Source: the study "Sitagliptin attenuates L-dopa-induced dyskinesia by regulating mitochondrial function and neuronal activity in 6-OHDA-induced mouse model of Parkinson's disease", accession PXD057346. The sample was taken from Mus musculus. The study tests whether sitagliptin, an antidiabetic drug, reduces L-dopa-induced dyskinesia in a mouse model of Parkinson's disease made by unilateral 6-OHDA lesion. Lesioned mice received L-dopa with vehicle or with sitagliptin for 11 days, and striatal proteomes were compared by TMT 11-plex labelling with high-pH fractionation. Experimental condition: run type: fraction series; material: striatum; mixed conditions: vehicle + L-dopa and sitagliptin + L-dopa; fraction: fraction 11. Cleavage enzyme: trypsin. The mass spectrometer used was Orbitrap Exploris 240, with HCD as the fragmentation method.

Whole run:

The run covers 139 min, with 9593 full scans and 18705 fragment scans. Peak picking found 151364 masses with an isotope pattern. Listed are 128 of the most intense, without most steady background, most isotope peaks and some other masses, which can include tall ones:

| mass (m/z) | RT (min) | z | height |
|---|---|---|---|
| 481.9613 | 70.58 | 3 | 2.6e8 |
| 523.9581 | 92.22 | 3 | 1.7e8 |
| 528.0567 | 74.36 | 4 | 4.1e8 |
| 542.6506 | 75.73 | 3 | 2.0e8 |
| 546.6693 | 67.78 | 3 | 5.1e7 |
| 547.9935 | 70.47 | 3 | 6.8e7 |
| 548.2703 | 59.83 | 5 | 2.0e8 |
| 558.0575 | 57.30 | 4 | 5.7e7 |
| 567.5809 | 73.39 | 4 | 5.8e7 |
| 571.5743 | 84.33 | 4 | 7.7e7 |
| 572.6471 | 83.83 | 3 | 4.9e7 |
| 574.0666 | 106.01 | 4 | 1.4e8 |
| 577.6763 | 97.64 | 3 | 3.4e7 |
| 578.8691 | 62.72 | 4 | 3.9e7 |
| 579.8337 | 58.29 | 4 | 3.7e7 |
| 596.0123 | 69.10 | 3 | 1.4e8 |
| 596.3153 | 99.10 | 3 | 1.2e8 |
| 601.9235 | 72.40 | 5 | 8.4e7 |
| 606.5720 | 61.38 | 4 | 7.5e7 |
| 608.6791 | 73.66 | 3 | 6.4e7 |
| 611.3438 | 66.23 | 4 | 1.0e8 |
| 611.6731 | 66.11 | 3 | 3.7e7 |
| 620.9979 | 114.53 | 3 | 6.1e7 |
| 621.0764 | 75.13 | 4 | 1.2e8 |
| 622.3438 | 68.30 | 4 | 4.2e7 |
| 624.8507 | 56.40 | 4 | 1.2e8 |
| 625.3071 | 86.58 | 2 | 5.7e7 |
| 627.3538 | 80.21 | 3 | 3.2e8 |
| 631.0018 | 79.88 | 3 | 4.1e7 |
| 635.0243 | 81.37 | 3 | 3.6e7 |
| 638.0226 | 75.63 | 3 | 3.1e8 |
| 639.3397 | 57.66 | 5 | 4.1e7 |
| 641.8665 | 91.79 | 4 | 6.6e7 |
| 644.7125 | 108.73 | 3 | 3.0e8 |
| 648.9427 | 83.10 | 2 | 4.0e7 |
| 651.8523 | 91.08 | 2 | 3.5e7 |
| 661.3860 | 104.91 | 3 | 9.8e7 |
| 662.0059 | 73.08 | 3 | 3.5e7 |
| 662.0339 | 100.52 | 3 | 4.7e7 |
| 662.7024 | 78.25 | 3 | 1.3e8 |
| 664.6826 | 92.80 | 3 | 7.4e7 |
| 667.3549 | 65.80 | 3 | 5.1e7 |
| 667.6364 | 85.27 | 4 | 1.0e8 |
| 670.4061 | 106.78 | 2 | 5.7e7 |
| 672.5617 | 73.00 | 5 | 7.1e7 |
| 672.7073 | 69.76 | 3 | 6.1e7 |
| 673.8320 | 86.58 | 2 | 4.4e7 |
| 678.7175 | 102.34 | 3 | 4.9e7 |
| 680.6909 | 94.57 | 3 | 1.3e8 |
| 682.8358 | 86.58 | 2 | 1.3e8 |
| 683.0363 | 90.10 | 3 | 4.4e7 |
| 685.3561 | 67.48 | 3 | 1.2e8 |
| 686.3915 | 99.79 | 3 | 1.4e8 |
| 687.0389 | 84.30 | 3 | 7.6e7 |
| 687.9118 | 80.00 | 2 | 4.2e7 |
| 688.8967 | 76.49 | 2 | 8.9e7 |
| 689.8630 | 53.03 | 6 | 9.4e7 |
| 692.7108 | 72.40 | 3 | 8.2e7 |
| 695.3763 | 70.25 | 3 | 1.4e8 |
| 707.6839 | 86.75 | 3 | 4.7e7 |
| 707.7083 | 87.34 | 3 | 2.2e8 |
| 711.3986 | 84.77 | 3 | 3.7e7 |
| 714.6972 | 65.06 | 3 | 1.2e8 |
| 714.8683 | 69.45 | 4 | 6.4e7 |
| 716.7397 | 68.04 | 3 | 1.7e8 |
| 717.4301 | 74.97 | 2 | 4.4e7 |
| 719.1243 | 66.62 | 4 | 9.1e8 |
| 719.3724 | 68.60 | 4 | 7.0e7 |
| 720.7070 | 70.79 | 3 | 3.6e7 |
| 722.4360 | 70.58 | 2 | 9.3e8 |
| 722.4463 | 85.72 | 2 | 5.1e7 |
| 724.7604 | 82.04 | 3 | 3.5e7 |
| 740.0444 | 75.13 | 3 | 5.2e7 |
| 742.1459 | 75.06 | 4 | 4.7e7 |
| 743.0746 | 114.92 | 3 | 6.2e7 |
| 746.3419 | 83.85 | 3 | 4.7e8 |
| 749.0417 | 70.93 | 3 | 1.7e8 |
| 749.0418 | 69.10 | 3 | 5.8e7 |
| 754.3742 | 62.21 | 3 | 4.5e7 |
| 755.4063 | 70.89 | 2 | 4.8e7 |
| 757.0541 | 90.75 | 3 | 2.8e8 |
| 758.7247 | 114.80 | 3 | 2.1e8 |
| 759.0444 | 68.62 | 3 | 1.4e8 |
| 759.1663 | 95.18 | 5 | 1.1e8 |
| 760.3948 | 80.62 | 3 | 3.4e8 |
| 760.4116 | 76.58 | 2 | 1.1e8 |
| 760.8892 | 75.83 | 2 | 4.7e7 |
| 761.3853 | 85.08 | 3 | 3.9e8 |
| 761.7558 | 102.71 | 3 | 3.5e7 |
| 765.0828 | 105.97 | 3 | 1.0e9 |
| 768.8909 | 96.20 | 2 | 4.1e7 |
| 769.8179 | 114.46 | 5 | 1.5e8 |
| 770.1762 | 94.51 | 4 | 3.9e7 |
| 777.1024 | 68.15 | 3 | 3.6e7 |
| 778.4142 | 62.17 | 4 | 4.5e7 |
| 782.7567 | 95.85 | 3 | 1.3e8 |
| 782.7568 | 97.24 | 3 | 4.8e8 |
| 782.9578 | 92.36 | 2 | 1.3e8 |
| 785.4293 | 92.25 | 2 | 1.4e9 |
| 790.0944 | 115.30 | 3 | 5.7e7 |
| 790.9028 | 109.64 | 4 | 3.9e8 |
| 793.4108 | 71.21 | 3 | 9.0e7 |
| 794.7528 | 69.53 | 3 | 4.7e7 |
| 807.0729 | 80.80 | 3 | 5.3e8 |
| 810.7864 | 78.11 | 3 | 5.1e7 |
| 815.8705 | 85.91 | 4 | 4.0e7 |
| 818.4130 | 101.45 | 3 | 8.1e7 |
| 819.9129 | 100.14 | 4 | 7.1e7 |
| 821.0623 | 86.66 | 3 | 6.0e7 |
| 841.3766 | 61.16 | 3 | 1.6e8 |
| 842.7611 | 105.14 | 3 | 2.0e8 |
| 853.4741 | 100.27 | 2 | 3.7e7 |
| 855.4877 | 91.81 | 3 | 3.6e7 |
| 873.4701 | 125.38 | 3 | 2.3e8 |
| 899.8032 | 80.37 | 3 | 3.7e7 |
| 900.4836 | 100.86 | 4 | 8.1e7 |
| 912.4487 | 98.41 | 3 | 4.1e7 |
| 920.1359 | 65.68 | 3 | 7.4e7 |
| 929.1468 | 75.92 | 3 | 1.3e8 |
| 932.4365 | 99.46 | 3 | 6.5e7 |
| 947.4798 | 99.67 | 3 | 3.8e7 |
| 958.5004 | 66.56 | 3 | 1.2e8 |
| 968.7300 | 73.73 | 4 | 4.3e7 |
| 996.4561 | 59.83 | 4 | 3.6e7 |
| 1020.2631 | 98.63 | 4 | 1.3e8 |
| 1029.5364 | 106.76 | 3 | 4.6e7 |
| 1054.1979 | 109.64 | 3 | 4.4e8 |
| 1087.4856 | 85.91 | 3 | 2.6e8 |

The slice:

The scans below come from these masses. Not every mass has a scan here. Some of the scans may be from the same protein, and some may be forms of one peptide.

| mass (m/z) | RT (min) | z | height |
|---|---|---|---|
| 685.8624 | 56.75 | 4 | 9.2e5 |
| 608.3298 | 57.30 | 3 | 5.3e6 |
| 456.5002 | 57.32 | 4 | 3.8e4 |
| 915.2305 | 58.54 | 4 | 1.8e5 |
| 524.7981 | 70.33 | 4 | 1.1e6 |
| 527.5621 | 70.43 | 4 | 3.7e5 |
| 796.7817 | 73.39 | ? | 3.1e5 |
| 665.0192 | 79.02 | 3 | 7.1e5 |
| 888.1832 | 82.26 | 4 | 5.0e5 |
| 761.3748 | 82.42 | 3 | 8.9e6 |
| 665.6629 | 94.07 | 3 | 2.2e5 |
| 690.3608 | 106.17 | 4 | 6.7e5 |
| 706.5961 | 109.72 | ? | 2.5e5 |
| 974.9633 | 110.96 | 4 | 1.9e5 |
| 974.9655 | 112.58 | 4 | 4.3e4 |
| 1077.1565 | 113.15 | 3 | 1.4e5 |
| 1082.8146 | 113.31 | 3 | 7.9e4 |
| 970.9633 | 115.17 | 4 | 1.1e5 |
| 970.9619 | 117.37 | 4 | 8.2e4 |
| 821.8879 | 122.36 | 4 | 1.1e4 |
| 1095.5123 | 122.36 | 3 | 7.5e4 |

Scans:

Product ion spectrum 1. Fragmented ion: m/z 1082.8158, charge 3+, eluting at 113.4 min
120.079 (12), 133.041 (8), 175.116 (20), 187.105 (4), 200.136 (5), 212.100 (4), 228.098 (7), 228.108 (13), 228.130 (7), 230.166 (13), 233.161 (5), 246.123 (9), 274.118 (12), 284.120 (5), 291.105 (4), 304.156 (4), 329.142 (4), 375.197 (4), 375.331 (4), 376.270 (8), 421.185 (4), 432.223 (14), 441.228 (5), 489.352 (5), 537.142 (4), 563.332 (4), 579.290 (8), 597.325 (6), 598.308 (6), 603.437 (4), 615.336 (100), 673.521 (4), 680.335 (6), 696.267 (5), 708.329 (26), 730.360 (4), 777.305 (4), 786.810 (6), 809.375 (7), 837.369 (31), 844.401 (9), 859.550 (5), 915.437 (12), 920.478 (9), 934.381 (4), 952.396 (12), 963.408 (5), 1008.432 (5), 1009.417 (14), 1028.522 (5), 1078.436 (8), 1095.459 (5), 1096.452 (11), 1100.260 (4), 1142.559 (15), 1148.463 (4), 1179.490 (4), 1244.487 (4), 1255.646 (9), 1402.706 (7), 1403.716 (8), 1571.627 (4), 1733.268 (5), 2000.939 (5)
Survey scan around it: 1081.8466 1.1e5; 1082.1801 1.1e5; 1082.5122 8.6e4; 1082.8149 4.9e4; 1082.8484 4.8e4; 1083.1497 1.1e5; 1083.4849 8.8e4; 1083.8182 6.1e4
Fragment assignments: 615.336 = y5, 837.369 = b5, 708.329 = b4, 175.116 = y1, 1142.559 = y10, 1009.417 = b7, 432.223 = b2, 230.166 = cleaved tag, 120.079 = immonium F, 274.118 = internal C[+57.0215]L, 915.437 = y8, 952.396 = b6, 1096.452 = b8, 1255.646 = y11, 246.123 = internal C[+57.0215]L-CO, 844.401 = y7, 133.041 = immonium C(cam), 579.290 = b3, 1403.716 = y12 M+1, 1078.436 = b8-H2O, 1402.706 = y12, 228.130 = internal LN, 809.375 = a5, 598.308 = y5-NH3, 597.325 = y5-H2O, 680.335 = a4, 1028.522 = y9, 441.228 = internal PTIE, 200.136 = internal LN-CO, 934.381 = b6-H2O, 304.156 = y2, 421.185 = internal C[+57.0215]LF, 375.197 = internal FLN, 329.142 = internal DNV, 1571.627 = b12, 730.360 = y6
Assignment: [+229.1629]-SDFEEN[+0.9840]GSM[+15.9949]DNVC[+57.0215]LFLNLANDPTIER
Conf.: 0.99

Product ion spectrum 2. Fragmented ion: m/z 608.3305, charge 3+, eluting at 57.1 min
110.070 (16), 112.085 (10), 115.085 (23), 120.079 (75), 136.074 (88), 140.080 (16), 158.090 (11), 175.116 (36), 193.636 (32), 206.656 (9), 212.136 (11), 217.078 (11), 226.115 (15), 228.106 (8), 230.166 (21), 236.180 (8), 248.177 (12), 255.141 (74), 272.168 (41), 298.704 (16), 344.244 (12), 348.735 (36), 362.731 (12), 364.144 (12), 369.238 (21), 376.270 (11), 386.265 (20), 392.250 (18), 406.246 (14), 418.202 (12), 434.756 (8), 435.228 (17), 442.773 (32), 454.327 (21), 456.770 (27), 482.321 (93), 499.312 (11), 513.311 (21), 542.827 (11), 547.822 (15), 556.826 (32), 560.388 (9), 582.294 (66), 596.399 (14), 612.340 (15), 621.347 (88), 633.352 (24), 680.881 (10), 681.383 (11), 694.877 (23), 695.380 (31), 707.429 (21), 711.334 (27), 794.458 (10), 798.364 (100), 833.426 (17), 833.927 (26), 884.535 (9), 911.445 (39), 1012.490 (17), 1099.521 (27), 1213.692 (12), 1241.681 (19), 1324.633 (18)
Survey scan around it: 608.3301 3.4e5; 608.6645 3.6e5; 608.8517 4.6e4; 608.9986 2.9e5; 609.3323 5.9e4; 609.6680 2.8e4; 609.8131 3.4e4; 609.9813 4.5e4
Fragment assignments: 798.364 = y6, 482.321 = b2-NH3, 621.347 = b9²⁺, 136.074 = immonium Y, 120.079 = immonium F, 255.141 = y2-NH3, 582.294 = y4, 272.168 = y2, 911.445 = y7, 175.116 = y1, 556.826 = b8²⁺, 193.636 = b1²⁺, 695.380 = b10²⁺ M+1, 1099.521 = y9, 456.770 = b6²⁺, 711.334 = y5, 694.877 = b10²⁺, 707.429 = b4-NH3, 230.166 = cleaved tag, 513.311 = b7²⁺, 386.265 = b1, 1241.681 = b9, 1324.633 = y11, 435.228 = y3, 1012.490 = y8, 298.704 = b3²⁺, 612.340 = b9-H2O²⁺, 547.822 = b8-H2O²⁺, 226.115 = internal PQ, 596.399 = b3, 406.246 = b5²⁺, 362.731 = b4²⁺, 418.202 = y3-NH3, 364.144 = internal SEF, 1213.692 = a9, 217.078 = internal SE, 158.090 = y1-NH3, 794.458 = b5-NH3, 112.085 = immonium R-NH3
Assignment: [+229.1629]-RIPQSTLSEFYPR
Conf.: 0.99

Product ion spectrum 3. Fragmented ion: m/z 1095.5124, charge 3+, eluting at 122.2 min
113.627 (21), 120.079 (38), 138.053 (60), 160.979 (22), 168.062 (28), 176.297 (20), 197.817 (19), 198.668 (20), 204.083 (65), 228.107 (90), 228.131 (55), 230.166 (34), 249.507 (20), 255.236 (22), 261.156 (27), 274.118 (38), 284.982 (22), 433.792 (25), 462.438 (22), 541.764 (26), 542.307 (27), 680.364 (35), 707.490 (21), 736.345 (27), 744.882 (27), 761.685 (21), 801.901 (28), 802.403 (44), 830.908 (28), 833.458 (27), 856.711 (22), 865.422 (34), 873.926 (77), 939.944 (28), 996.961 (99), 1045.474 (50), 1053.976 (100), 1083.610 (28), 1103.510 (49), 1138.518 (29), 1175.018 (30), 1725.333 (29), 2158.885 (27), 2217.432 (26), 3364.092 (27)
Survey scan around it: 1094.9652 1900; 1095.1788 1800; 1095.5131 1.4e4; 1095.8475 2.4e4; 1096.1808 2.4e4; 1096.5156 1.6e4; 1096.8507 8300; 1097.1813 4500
Fragment assignments: 1053.976 = b14²⁺, 996.961 = b13²⁺, 873.926 = b11²⁺, 1045.474 = b14-NH3²⁺, 1103.510 = b15²⁺, 802.403 = b9²⁺ M+1, 120.079 = immonium F, 680.364 = b7²⁺, 865.422 = b11-NH3²⁺, 230.166 = cleaved tag, 1175.018 = b16-NH3²⁺, 801.901 = b9²⁺, 1083.610 = b5, 744.882 = b8²⁺, 542.307 = b5²⁺
Assignment: [+229.1629]-FFK[+229.1629]SDFEENGSMDNVC[+57.0215]LFLNLAND
Conf.: 0.90

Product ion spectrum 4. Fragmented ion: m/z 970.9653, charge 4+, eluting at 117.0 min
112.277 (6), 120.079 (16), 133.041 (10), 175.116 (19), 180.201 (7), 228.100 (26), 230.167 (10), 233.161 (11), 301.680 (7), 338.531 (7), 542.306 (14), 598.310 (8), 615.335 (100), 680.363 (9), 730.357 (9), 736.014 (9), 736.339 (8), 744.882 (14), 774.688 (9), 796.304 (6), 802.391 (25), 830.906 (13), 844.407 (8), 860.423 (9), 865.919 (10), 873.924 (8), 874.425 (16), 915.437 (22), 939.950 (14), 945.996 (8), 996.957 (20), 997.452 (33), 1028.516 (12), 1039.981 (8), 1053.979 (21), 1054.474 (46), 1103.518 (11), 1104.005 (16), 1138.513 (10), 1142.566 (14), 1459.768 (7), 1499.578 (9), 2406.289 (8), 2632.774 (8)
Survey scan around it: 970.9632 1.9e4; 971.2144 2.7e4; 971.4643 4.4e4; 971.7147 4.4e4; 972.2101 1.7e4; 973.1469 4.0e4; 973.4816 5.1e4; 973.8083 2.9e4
Relative to scan 3, the neutral mass is about 596.32 Da heavier. Recurring here: scan 3's b5²⁺, b7²⁺, b8²⁺, b11²⁺, b13²⁺, b14²⁺ and b15²⁺.
Fragment assignments: 615.335 = y5, 1054.474 = b14²⁺ M+1, 997.452 = b13²⁺ M+1, 915.437 = y8, 1053.979 = b14²⁺, 996.957 = b13²⁺, 175.116 = y1, 874.425 = b11²⁺ M+1, 120.079 = immonium F, 744.882 = b8²⁺, 1142.566 = y10, 542.306 = b5²⁺, 1028.516 = y9, 1103.518 = b15²⁺, 133.041 = immonium C(cam), 230.167 = cleaved tag, 730.357 = y6, 680.363 = b7²⁺, 598.310 = y5-NH3, 844.407 = y7, 873.924 = b11²⁺
Assignment: [+229.1629]-FFK[+229.1629]SDFEENGSMDNVC[+57.0215]LFLNLANDPTIER
Conf.: 0.90

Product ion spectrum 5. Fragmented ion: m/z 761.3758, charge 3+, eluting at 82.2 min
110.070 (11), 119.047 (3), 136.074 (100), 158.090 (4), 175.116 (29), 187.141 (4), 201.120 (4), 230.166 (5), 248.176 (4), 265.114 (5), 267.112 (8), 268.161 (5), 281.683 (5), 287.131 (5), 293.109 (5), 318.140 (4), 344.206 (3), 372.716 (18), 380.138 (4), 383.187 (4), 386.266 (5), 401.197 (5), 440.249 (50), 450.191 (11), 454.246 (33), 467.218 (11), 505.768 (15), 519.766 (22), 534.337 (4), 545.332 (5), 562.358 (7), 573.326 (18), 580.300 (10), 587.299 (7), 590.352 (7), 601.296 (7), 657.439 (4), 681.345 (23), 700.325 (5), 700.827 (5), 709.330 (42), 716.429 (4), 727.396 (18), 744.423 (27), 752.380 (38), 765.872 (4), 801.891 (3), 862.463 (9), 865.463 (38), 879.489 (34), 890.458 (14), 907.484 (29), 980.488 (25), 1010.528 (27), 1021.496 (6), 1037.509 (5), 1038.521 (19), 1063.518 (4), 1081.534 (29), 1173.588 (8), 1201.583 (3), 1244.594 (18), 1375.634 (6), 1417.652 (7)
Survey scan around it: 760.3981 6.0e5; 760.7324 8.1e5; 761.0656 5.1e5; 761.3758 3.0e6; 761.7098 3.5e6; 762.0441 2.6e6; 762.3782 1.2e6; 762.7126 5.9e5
Fragment assignments: 136.074 = immonium Y, 709.330 = b10²⁺, 865.463 = y7, 752.380 = y6, 879.489 = a6, 454.246 = b6²⁺, 1081.534 = y9, 907.484 = b6, 175.116 = y1, 1010.528 = a7, 744.423 = b5, 980.488 = y8, 681.345 = y5, 519.766 = b7²⁺, 1038.521 = b7, 573.326 = b3-NH3, 372.716 = b5²⁺, 727.396 = b5-NH3, 1244.594 = y10, 890.458 = b6-NH3, 450.191 = y3-NH3, 467.218 = y3, 580.300 = y4, 1173.588 = a8, 590.352 = b3, 562.358 = a3, 601.296 = b8²⁺, 1417.652 = b10, 1021.496 = b7-NH3, 1375.634 = y11, 265.114 = internal YT, 293.109 = internal YE, 700.827 = b10-H2O²⁺ M+1, 287.131 = y2-NH3, 230.166 = cleaved tag, 401.197 = internal TDLA, 700.325 = b10-H2O²⁺, 386.266 = b1, 380.138 = internal YTD, 158.090 = y1-NH3, 716.429 = a5, 765.872 = b11²⁺, 1063.518 = y9-H2O, 318.140 = internal PGY, 1201.583 = b8, 344.206 = b4²⁺
Assignment: [+229.1629]-RGFPGYMYTDLATIYER
Conf.: 0.99

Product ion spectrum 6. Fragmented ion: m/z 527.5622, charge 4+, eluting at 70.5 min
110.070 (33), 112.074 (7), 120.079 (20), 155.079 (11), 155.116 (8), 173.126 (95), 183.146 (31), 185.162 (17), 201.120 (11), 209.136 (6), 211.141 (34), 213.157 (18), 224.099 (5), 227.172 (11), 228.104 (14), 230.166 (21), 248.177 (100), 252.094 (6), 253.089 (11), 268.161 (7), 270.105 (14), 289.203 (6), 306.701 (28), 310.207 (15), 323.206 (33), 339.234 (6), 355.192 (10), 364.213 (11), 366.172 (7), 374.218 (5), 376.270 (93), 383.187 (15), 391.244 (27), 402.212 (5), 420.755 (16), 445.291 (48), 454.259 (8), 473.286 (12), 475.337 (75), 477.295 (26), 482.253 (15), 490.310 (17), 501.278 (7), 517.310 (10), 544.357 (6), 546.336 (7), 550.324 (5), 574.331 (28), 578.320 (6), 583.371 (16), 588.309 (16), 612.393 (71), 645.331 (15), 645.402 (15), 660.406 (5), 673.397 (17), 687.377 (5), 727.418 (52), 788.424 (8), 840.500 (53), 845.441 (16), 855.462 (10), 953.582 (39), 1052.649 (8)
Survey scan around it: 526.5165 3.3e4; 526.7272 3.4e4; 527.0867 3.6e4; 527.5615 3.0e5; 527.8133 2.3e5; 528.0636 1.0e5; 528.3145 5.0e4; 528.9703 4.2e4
Fragment assignments: 376.270 = y1, 475.337 = y2, 612.393 = y3, 840.500 = y5, 727.418 = y4, 953.582 = y6, 211.141 = internal PL, 110.070 = immonium H, 183.146 = internal PL-CO, 574.331 = b4, 306.701 = y3²⁺, 477.295 = y6²⁺, 230.166 = cleaved tag, 213.157 = internal LV, 185.162 = internal LV-CO, 673.397 = b5, 583.371 = y8²⁺, 420.755 = y5²⁺, 845.441 = b7, 310.207 = internal PLV, 645.402 = a5, 383.187 = internal N[+0.9840]GPL, 270.105 = internal N[+0.9840]GP, 227.172 = internal IL, 155.079 = internal GP, 364.213 = y4²⁺, 253.089 = internal DH, 517.310 = b3, 1052.649 = y7, 788.424 = b6, 268.161 = internal GPL, 366.172 = internal LDH, 546.336 = a4, 660.406 = y10²⁺
Assignment: [+229.1629]-TVSGVN[+0.9840]GPLVILDHVK[+229.1629]
Conf.: 0.99

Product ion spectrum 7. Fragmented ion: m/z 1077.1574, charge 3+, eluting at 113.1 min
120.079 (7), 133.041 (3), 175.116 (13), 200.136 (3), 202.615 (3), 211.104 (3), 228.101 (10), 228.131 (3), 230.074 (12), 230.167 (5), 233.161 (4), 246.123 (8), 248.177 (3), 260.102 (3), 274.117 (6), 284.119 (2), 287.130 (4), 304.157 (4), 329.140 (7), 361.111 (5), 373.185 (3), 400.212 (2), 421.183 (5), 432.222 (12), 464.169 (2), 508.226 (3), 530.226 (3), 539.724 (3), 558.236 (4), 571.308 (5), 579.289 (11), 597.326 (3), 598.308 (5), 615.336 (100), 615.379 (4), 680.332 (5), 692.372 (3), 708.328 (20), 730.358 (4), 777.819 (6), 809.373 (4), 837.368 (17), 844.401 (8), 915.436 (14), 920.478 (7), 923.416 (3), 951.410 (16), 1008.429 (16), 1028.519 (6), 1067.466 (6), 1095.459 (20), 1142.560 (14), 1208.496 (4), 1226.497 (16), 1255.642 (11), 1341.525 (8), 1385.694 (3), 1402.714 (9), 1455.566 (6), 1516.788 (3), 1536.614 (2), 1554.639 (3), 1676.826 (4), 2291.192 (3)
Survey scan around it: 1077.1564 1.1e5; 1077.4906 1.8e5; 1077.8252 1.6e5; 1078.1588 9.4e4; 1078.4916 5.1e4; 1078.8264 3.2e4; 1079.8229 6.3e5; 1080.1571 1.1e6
Compared with scan 4, the neutral mass is about 651.38 Da lighter. Shared peaks include that scan's y1, y5, y6, y7, y8, y9 and y10.
Fragment assignments: 615.336 = y5, 1095.459 = b8, 708.328 = b4, 837.368 = b5, 1008.429 = b7, 951.410 = b6, 1226.497 = b9, 1142.560 = y10, 915.436 = y8, 175.116 = y1, 432.222 = b2, 230.074 = internal DN, 579.289 = b3, 1255.642 = y11, 1402.714 = y12, 1341.525 = b10, 844.401 = y7, 246.123 = internal C[+57.0215]L-CO, 329.140 = internal DNV, 120.079 = immonium F, 1028.519 = y9, 1067.466 = a8, 1455.566 = b11, 274.117 = internal C[+57.0215]L, 361.111 = internal MDN, 598.308 = y5-NH3, 680.332 = a4, 421.183 = internal C[+57.0215]LF, 230.167 = cleaved tag, 730.358 = y6, 1208.496 = b9-H2O, 304.157 = y2, 287.130 = y2-NH3, 809.373 = a5, 228.131 = internal LN, 597.326 = y5-H2O, 260.102 = internal VC[+57.0215], 923.416 = a6, 1385.694 = y12-NH3, 133.041 = immonium C(cam), 373.185 = internal VC[+57.0215]L, 1554.639 = b12, 200.136 = internal LN-CO, 400.212 = y3-NH3, 1536.614 = b12-H2O
Assignment: [+229.1629]-SDFEENGSMDNVC[+57.0215]LFLNLANDPTIER
Conf.: 0.99

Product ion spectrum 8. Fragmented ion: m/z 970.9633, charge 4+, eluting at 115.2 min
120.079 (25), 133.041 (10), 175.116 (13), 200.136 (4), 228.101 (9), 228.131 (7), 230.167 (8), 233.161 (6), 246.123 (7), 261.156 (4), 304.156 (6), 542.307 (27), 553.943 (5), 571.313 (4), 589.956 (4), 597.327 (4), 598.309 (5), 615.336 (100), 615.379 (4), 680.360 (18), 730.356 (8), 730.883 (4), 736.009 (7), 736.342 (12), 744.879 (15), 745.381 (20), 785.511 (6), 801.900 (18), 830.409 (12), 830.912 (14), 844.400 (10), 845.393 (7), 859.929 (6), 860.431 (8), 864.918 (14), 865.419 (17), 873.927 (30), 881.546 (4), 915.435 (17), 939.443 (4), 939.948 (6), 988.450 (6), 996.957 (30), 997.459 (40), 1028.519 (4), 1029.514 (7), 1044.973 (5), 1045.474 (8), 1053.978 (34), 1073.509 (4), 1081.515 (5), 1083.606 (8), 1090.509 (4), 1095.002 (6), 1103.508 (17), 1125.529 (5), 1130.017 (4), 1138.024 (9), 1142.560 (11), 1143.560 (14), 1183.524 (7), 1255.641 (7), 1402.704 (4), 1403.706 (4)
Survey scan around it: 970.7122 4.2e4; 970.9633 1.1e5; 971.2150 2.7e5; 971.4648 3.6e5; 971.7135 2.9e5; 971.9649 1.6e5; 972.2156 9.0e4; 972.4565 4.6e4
Same precursor as scan 4, but 2 min earlier. Recurring here: scan 4's b15²⁺, y1, y5, y6, y7, y8, y9 and y10.
Fragment assignments: 615.336 = y5, 997.459 = b13²⁺ M+1, 1053.978 = b14²⁺, 873.927 = b11²⁺, 996.957 = b13²⁺, 542.307 = b5²⁺, 120.079 = immonium F, 745.381 = b8²⁺ M+1, 801.900 = b9²⁺, 680.360 = b7²⁺, 1103.508 = b15²⁺, 865.419 = b11-NH3²⁺, 915.435 = y8, 744.879 = b8²⁺, 1143.560 = y10 M+1, 864.918 = b11-H2O²⁺, 830.912 = b10²⁺ M+1, 175.116 = y1, 830.409 = b10²⁺, 1142.560 = y10, 133.041 = immonium C(cam), 844.400 = y7, 730.356 = y6, 230.167 = cleaved tag, 1083.606 = b5, 1045.474 = b14-NH3²⁺, 1183.524 = b16²⁺, 1255.641 = y11, 228.131 = internal LN, 939.948 = b12²⁺ M+1, 233.161 = internal LF-CO, 304.156 = y2, 1095.002 = b15-NH3²⁺, 988.450 = b13-NH3²⁺, 1044.973 = b14-H2O²⁺, 1125.529 = y10-NH3, 598.309 = y5-NH3, 1403.706 = y12 M+1, 1028.519 = y9, 939.443 = b12²⁺, 1402.704 = y12, 597.327 = y5-H2O, 261.156 = internal LF, 881.546 = b3, 200.136 = internal LN-CO
Assignment: [+229.1629]-FFK[+229.1629]SDFEENGSMDNVC[+57.0215]LFLNLANDPTIER
Conf.: 0.99

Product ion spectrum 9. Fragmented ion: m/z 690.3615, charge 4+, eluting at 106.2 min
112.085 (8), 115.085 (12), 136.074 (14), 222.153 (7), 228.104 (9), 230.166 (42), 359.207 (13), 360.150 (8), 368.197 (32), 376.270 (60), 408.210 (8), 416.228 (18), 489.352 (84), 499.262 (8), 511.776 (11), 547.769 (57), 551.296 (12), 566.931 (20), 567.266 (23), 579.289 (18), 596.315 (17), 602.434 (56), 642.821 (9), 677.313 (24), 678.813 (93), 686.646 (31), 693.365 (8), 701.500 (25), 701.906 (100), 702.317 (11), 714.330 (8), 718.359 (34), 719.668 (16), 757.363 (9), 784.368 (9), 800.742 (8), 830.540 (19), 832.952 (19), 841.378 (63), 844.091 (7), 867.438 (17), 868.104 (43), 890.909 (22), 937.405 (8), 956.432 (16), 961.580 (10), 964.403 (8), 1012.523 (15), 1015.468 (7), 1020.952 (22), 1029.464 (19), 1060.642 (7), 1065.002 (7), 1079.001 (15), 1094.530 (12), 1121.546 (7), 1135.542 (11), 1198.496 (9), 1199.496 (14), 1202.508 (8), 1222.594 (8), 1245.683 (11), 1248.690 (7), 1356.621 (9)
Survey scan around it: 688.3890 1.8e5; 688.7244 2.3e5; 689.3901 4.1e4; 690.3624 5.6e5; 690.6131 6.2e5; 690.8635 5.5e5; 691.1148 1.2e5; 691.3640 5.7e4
Fragment assignments: 701.906 = y10²⁺, 678.813 = b9²⁺, 489.352 = y2, 841.378 = b12-NH3²⁺, 376.270 = y1, 547.769 = b7²⁺, 602.434 = y3, 230.166 = cleaved tag, 718.359 = b4-NH3, 368.197 = b4²⁺, 686.646 = b15³⁺, 701.500 = y4, 567.266 = b12³⁺ M+1, 890.909 = b13-NH3²⁺, 1020.952 = b15-NH3²⁺, 566.931 = b12³⁺, 1029.464 = b15²⁺, 832.952 = y12²⁺, 830.540 = y5, 416.228 = b2, 579.289 = b3, 719.668 = b16³⁺, 956.432 = b14-NH3²⁺, 1012.523 = y15²⁺, 1079.001 = b16²⁺, 136.074 = immonium Y, 359.207 = b1, 551.296 = a3, 1094.530 = b7, 1135.542 = b17²⁺, 961.580 = y6, 1356.621 = b9, 757.363 = b17³⁺, 360.150 = internal PFD, 408.210 = b5-NH3²⁺, 800.742 = y18³⁺, 112.085 = immonium R-NH3, 714.330 = b10²⁺, 1060.642 = y7
Assignment: [+229.1629]-EGYRPFDFDARDVMEVILK[+229.1629]
Conf.: 0.99

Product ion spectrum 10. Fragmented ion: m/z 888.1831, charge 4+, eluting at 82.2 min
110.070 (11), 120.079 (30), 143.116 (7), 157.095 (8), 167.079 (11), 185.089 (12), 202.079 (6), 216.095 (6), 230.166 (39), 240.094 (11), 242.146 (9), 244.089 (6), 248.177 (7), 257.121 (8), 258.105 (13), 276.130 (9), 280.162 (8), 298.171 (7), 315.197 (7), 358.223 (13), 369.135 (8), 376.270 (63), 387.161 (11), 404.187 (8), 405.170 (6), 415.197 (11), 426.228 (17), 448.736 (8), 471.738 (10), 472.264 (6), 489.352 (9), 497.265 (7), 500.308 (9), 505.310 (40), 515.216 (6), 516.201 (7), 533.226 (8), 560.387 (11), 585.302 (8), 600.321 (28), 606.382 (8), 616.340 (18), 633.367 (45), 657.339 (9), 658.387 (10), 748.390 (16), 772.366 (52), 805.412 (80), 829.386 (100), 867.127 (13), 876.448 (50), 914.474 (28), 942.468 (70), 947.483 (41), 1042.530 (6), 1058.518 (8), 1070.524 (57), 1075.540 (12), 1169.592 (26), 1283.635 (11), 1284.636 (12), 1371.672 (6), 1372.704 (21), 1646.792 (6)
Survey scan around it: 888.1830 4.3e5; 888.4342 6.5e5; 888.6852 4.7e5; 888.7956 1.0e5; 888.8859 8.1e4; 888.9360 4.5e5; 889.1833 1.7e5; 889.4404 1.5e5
Fragment assignments: 829.386 = b7, 805.412 = y5, 942.468 = b8, 376.270 = y1, 1070.524 = b9, 772.366 = b6, 876.448 = y6, 633.367 = y3, 947.483 = y7, 505.310 = y2, 230.166 = cleaved tag, 120.079 = immonium F, 600.321 = b4, 914.474 = a8, 1169.592 = b10, 1372.704 = y11, 616.340 = y3-NH3, 426.228 = internal PSLQ, 748.390 = y4, 258.105 = internal QE, 358.223 = b1, 185.089 = internal PS, 1075.540 = y8, 1284.636 = b11 M+1, 240.094 = internal QE-H2O, 387.161 = internal QEF-H2O, 1283.635 = b11, 167.079 = internal PS-H2O, 276.130 = internal QF, 657.339 = b5, 242.146 = internal IQ, 1058.518 = y8-NH3, 257.121 = internal QQ, 280.162 = internal PSL-H2O, 533.226 = internal FQQE, 404.187 = internal QFQ, 157.095 = internal PS-CO, 298.171 = internal PSL, 497.265 = internal PSLQA, 1042.530 = a9, 472.264 = b3, 244.089 = internal DQ, 405.170 = internal QEF, 216.095 = internal SQ, 202.079 = internal NS
Assignment: [+229.1629]-QGGQGDGIQVNSQFQQEFPSLQAAGDQEK[+229.1629]
Conf.: 0.99

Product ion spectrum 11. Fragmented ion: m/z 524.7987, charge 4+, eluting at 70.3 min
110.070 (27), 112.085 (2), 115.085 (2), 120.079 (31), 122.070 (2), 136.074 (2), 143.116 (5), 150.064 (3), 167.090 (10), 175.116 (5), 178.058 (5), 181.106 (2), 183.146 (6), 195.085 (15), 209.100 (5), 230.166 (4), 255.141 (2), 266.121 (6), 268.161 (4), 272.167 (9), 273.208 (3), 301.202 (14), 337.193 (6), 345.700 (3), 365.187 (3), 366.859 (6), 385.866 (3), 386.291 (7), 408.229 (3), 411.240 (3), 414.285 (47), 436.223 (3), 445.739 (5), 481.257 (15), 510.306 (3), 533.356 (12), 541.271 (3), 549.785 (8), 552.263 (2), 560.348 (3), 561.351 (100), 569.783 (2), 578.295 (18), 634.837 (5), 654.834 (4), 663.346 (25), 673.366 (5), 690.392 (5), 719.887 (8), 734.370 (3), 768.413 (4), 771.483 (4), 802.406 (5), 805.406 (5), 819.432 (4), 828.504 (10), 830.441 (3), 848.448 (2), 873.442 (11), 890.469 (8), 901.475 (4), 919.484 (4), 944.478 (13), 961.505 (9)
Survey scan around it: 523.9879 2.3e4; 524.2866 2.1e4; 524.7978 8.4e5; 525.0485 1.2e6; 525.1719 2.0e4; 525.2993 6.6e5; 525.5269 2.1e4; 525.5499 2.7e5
Fragment assignments: 561.351 = b3, 414.285 = b2, 120.079 = immonium F, 110.070 = immonium H, 663.346 = y12²⁺, 578.295 = y10²⁺, 195.085 = internal GH, 481.257 = y8²⁺, 301.202 = b1, 944.478 = y8-NH3, 533.356 = a3, 873.442 = y7-NH3, 828.504 = b6, 167.090 = internal GH-CO, 961.505 = y8, 272.167 = y2, 719.887 = y13²⁺, 549.785 = y9²⁺, 890.469 = y7, 386.291 = a2, 366.859 = y9³⁺, 266.121 = internal GHA, 209.100 = internal HA, 673.366 = y5-NH3, 802.406 = y6-NH3, 175.116 = y1, 690.392 = y5, 445.739 = y7²⁺, 634.837 = y11²⁺, 268.161 = internal PLG, 771.483 = b5, 819.432 = y6, 768.413 = y14²⁺, 230.166 = cleaved tag, 654.834 = y12-NH3²⁺, 510.306 = y4-NH3, 541.271 = y9-NH3²⁺, 365.187 = internal GLGH, 273.208 = a1, 345.700 = y5²⁺, 411.240 = y3-NH3, 385.866 = y10³⁺, 136.074 = immonium Y, 112.085 = immonium R-NH3, 569.783 = y10-NH3²⁺, 181.106 = internal HA-CO, 255.141 = y2-NH3
Assignment: [+229.1629]-ALFPLGLGHAAEYVRPR
Conf.: 0.99

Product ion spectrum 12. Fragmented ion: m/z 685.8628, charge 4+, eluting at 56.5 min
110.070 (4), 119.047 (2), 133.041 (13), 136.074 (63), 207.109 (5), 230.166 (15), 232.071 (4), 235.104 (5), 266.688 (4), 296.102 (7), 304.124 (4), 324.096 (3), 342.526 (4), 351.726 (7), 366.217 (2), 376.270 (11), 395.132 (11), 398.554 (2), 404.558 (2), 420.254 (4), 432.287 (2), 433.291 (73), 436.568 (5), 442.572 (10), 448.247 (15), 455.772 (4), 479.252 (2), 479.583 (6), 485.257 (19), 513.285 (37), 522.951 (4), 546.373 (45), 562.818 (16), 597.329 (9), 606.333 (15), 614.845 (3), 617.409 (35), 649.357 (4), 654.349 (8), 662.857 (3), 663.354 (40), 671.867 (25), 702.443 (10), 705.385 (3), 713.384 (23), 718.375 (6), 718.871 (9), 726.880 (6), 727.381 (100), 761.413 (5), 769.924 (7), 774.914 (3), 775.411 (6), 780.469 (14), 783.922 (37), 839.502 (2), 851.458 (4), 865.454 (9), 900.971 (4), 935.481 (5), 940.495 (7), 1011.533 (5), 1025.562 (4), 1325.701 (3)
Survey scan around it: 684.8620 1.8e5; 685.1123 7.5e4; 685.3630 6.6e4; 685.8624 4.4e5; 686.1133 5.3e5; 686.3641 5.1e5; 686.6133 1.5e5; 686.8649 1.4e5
Fragment assignments: 727.381 = b9²⁺, 433.291 = y2, 136.074 = immonium Y, 546.373 = y3, 663.354 = b8²⁺, 783.922 = b10²⁺, 513.285 = b5²⁺, 617.409 = y4, 485.257 = b9³⁺, 562.818 = b6²⁺, 230.166 = cleaved tag, 606.333 = b7²⁺, 780.469 = y5, 133.041 = immonium C(cam), 376.270 = y1, 395.132 = internal YAC[+57.0215], 702.443 = b2, 442.572 = b8³⁺, 865.454 = b11²⁺, 597.329 = b7-H2O²⁺, 718.871 = b9-NH3²⁺, 654.349 = b8-H2O²⁺, 940.495 = y6, 296.102 = internal C[+57.0215]Y-CO, 351.726 = b2²⁺, 775.411 = b10-NH3²⁺, 718.375 = b9-H2O²⁺, 1011.533 = y7, 207.109 = internal YA-CO, 235.104 = internal YA, 1025.562 = b5, 420.254 = b3²⁺, 232.071 = internal AC[+57.0215], 900.971 = b12²⁺, 110.070 = immonium H, 522.951 = b10³⁺, 455.772 = b4²⁺, 342.526 = b5³⁺, 324.096 = internal C[+57.0215]Y, 774.914 = b10-H2O²⁺, 1325.701 = b8, 839.502 = b3, 404.558 = b7³⁺
Assignment: [+229.1629]-K[+229.1629]DHADVSNQLYAC[+57.0215]YAIGK[+229.1629]
Conf.: 0.99

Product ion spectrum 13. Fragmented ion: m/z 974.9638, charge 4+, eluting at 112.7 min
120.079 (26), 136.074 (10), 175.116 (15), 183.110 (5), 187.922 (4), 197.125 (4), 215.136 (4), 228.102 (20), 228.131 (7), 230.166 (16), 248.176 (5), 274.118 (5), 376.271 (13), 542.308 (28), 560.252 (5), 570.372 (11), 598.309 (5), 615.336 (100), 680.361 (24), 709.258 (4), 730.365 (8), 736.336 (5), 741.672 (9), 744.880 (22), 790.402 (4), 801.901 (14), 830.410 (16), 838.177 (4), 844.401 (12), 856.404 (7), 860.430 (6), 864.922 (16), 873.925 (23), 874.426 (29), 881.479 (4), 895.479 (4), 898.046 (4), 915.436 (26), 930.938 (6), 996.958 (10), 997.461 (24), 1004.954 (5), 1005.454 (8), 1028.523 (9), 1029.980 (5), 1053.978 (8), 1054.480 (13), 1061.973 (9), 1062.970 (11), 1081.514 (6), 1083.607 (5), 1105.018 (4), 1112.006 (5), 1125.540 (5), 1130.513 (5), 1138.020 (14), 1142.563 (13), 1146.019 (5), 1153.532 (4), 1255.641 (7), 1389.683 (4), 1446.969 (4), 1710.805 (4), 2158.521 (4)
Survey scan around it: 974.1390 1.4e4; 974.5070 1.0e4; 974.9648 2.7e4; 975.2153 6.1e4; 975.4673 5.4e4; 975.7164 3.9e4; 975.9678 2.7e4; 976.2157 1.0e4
Compared with scan 4, the neutral mass is about 15.99 Da heavier. Recurring here: that scan's b11²⁺, y1, y5, y6, y7, y8, y9 and y10. Shifted by that mass, divided by the ion's charge: scan 4's b13²⁺ to 1004.954, b14²⁺ to 1061.973.
Fragment assignments: 615.336 = y5, 874.426 = b11²⁺ M+1, 542.308 = b5²⁺, 915.436 = y8, 120.079 = immonium F, 680.361 = b7²⁺, 873.925 = b11²⁺, 744.880 = b8²⁺, 830.410 = b10²⁺, 864.922 = b11-H2O²⁺, 230.166 = cleaved tag, 175.116 = y1, 801.901 = b9²⁺, 1142.563 = y10, 844.401 = y7, 1028.523 = y9, 1061.973 = b14²⁺, 730.365 = y6, 1005.454 = b13²⁺ M+1, 228.131 = internal LN, 1255.641 = y11, 598.309 = y5-NH3, 1125.540 = y10-NH3, 1004.954 = b13²⁺, 274.118 = internal C[+57.0215]L, 1083.607 = b5, 215.136 = internal TI, 197.125 = internal TI-H2O
Assignment: [+229.1629]-FFK[+229.1629]SDFEENGSM[+15.9949]DNVC[+57.0215]LFLNLANDPTIER
Conf.: 0.99

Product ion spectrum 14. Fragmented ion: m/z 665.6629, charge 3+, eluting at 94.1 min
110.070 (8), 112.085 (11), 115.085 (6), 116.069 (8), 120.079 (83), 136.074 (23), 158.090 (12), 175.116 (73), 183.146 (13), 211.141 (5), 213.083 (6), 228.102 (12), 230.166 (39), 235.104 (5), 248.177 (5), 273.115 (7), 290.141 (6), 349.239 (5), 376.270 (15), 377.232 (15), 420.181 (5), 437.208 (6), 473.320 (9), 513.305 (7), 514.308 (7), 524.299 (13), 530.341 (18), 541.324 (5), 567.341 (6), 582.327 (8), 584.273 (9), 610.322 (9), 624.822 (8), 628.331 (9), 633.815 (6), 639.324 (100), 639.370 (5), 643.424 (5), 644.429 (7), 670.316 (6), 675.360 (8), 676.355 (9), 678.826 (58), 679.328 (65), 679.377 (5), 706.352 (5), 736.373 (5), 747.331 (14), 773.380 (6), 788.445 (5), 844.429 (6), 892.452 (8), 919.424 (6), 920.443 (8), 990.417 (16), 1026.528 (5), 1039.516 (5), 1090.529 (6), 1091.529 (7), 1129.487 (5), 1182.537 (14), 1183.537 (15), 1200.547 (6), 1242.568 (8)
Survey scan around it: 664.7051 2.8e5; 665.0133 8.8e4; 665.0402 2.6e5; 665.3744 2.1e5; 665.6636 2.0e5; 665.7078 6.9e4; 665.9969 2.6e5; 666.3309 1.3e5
Fragment assignments: 639.324 = b3, 120.079 = immonium F, 175.116 = y1, 679.328 = y10²⁺ M+1, 678.826 = y10²⁺, 230.166 = cleaved tag, 136.074 = immonium Y, 990.417 = y7, 377.232 = b1, 747.331 = y5, 524.299 = b2, 183.146 = internal PL-CO, 158.090 = y1-NH3, 112.085 = immonium R-NH3, 584.273 = y4, 610.322 = internal PLRNE, 624.822 = b8²⁺, 1242.568 = y9-NH3, 273.115 = y2-NH3, 213.083 = internal DP, 773.380 = internal PLRNEY, 670.316 = y10-NH3²⁺, 437.208 = y3, 290.141 = y2, 349.239 = a1, 1129.487 = y8-NH3, 211.141 = internal PL, 420.181 = y3-NH3, 706.352 = b9²⁺, 736.373 = b4
Assignment: [+229.1629]-FFDPLRNEYFFDR
Conf.: 0.99
Likely interfering peptide: [+229.1629]-VM[+15.9949]AGALEGDLFIGPK[+229.1629], 3+, precursor 664.70. Ions: 376.270 = y1, 473.320 = y2, 530.341 = y3, 643.424 = y4, 675.360 = b5, 788.445 = b6

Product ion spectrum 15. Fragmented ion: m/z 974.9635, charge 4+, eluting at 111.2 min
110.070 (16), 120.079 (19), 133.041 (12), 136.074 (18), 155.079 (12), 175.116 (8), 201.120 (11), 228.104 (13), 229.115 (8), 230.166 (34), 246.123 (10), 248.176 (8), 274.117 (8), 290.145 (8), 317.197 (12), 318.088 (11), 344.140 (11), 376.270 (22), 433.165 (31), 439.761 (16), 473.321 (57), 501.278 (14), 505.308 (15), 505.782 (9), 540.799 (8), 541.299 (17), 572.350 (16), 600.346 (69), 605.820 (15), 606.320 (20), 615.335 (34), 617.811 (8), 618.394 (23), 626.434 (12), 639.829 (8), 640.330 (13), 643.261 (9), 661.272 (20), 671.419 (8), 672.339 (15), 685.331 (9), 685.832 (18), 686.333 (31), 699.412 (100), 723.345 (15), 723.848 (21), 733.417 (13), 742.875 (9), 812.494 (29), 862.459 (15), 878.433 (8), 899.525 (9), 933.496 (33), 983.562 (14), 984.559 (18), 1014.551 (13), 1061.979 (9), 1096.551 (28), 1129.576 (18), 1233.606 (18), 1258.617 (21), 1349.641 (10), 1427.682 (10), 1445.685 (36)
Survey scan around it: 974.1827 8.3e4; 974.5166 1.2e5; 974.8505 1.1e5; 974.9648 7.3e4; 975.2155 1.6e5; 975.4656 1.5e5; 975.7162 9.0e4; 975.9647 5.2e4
Fragment assignments: 699.412 = b5, 600.346 = b4, 230.166 = cleaved tag, 933.496 = y6, 433.165 = internal PGYD, 812.494 = b6, 1096.551 = y7, 618.394 = y3, 376.270 = y1, 1258.617 = b10, 661.272 = internal PGYDLD, 120.079 = immonium F, 1233.606 = y8, 1129.576 = b9, 136.074 = immonium Y, 110.070 = immonium H, 572.350 = a4, 862.459 = y5, 505.308 = y2, 501.278 = b3, 733.417 = y4, 1014.551 = b8, 133.041 = immonium C(cam), 317.197 = b1, 155.079 = internal PG, 344.140 = internal DLD, 318.088 = internal SDD, 201.120 = internal IS, 246.123 = internal C[+57.0215]I-CO, 1427.682 = y10-NH3, 899.525 = b7, 274.117 = internal C[+57.0215]I, 671.419 = a5, 229.115 = internal DL
Assignment: [+229.1629]-SPSVVISDDEPGYDLDLFC[+57.0215]IPNHYAEDLEK[+229.1629] as its M+1 isotope
Conf.: 0.90

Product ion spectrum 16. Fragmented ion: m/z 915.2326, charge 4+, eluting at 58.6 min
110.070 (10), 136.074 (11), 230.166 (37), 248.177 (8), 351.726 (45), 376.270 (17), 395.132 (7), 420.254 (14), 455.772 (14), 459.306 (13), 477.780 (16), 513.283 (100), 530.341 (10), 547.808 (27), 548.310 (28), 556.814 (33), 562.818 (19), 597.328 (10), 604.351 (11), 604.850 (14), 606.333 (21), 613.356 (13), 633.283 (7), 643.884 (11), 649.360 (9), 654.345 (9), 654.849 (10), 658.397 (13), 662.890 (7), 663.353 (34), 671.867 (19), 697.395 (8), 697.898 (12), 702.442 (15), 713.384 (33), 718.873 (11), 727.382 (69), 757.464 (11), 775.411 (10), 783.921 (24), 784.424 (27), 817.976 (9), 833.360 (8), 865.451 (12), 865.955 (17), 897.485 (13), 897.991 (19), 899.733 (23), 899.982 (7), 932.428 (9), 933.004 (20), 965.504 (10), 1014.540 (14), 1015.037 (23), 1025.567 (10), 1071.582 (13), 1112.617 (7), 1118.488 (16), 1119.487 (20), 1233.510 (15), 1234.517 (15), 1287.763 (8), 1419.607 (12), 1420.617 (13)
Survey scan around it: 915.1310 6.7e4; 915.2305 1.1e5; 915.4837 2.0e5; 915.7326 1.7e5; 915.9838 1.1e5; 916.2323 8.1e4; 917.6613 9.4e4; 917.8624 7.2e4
Against scan 12, this peptide measures about 917.48 Da heavier. Recurring here: that scan's b5²⁺, b6²⁺, b7²⁺, b8²⁺, b9²⁺, b10²⁺, b11²⁺ and y1.
Fragment assignments: 513.283 = b5²⁺, 727.382 = b9²⁺, 351.726 = b2²⁺, 230.166 = cleaved tag, 663.353 = b8²⁺, 784.424 = b10²⁺ M+1, 783.921 = b10²⁺, 606.333 = b7²⁺, 562.818 = b6²⁺, 376.270 = y1, 865.955 = b11²⁺ M+1, 702.442 = b2, 455.772 = b4²⁺, 420.254 = b3²⁺, 459.306 = y2-CH4SO, 658.397 = y4-CH4SO, 865.451 = b11²⁺, 718.873 = b9-NH3²⁺, 136.074 = immonium Y, 757.464 = y5-CH4SO, 530.341 = y3-CH4SO, 1025.567 = b5, 654.849 = b8-H2O²⁺ M+1, 597.328 = b7-H2O²⁺, 110.070 = immonium H, 775.411 = b10-NH3²⁺, 654.345 = b8-H2O²⁺, 395.132 = internal YAC[+57.0215]
Assignment: [+229.1629]-K[+229.1629]DHADVSNQLYAC[+57.0215]YAIGK[+229.1629]DVQAM[+15.9949]K[+229.1629]
Conf.: 0.99

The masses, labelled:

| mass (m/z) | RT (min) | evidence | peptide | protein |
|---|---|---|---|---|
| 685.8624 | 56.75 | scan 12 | [+229.1629]-K[+229.1629]DHADVSNQLYAC[+57.0215]YAIGK[+229.1629] | Atp6v1b2 |
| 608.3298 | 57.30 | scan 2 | [+229.1629]-RIPQSTLSEFYPR | Atp6v1b2 |
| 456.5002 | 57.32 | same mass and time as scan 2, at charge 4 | [+229.1629]-RIPQSTLSEFYPR | Atp6v1b2 |
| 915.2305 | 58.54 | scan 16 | [+229.1629]-K[+229.1629]DHADVSNQLYAC[+57.0215]YAIGK[+229.1629]DVQAM[+15.9949]K[+229.1629] | Atp6v1b2 |
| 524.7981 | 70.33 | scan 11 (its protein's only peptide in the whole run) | [+229.1629]-ALFPLGLGHAAEYVRPR | Coq6 (rests on one peptide) |
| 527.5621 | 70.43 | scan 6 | [+229.1629]-TVSGVN[+0.9840]GPLVILDHVK[+229.1629] | Atp6v1b2 |
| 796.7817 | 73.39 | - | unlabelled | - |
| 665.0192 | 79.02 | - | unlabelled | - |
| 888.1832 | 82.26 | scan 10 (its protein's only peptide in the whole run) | [+229.1629]-QGGQGDGIQVNSQFQQEFPSLQAAGDQEK[+229.1629] | Prrc2c (rests on one peptide) |
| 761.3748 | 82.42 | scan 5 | [+229.1629]-RGFPGYMYTDLATIYER | Atp6v1b2 (or a close relative) |
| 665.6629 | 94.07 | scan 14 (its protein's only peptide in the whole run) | [+229.1629]-FFDPLRNEYFFDR | Kcna6 (rests on one peptide) |
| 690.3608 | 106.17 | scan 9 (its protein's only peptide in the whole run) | [+229.1629]-EGYRPFDFDARDVMEVILK[+229.1629] | L2hgdh (rests on one peptide) |
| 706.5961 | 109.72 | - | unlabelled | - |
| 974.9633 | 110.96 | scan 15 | [+229.1629]-SPSVVISDDEPGYDLDLFC[+57.0215]IPNHYAEDLEK[+229.1629] as its M+1 isotope | - |
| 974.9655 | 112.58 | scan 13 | [+229.1629]-FFK[+229.1629]SDFEENGSM[+15.9949]DNVC[+57.0215]LFLNLANDPTIER | Atp6v1b2 |
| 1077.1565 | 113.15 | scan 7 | [+229.1629]-SDFEENGSMDNVC[+57.0215]LFLNLANDPTIER | Atp6v1b2 |
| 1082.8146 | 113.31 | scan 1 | [+229.1629]-SDFEEN[+0.9840]GSM[+15.9949]DNVC[+57.0215]LFLNLANDPTIER | Atp6v1b2 |
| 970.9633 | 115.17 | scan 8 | [+229.1629]-FFK[+229.1629]SDFEENGSMDNVC[+57.0215]LFLNLANDPTIER | Atp6v1b2 |
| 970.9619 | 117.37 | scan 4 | [+229.1629]-FFK[+229.1629]SDFEENGSMDNVC[+57.0215]LFLNLANDPTIER | Atp6v1b2 |
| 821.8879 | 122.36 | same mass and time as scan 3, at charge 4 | [+229.1629]-FFK[+229.1629]SDFEENGSMDNVC[+57.0215]LFLNLAND | Atp6v1b2 |
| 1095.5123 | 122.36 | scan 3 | [+229.1629]-FFK[+229.1629]SDFEENGSMDNVC[+57.0215]LFLNLAND | Atp6v1b2 |

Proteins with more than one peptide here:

- Scans 1, 2, 3, 4, 5, 6, 7, 8, 12, 13 and 16: 8 peptides of V-type proton ATPase subunit B, brain isoform (Atp6v1b2, P62814). These scans cover residues 49-64, 243-271, 321-337, 413-436 and 494-506 of its 511 residues. 1 of the peptides could also come from a close relative.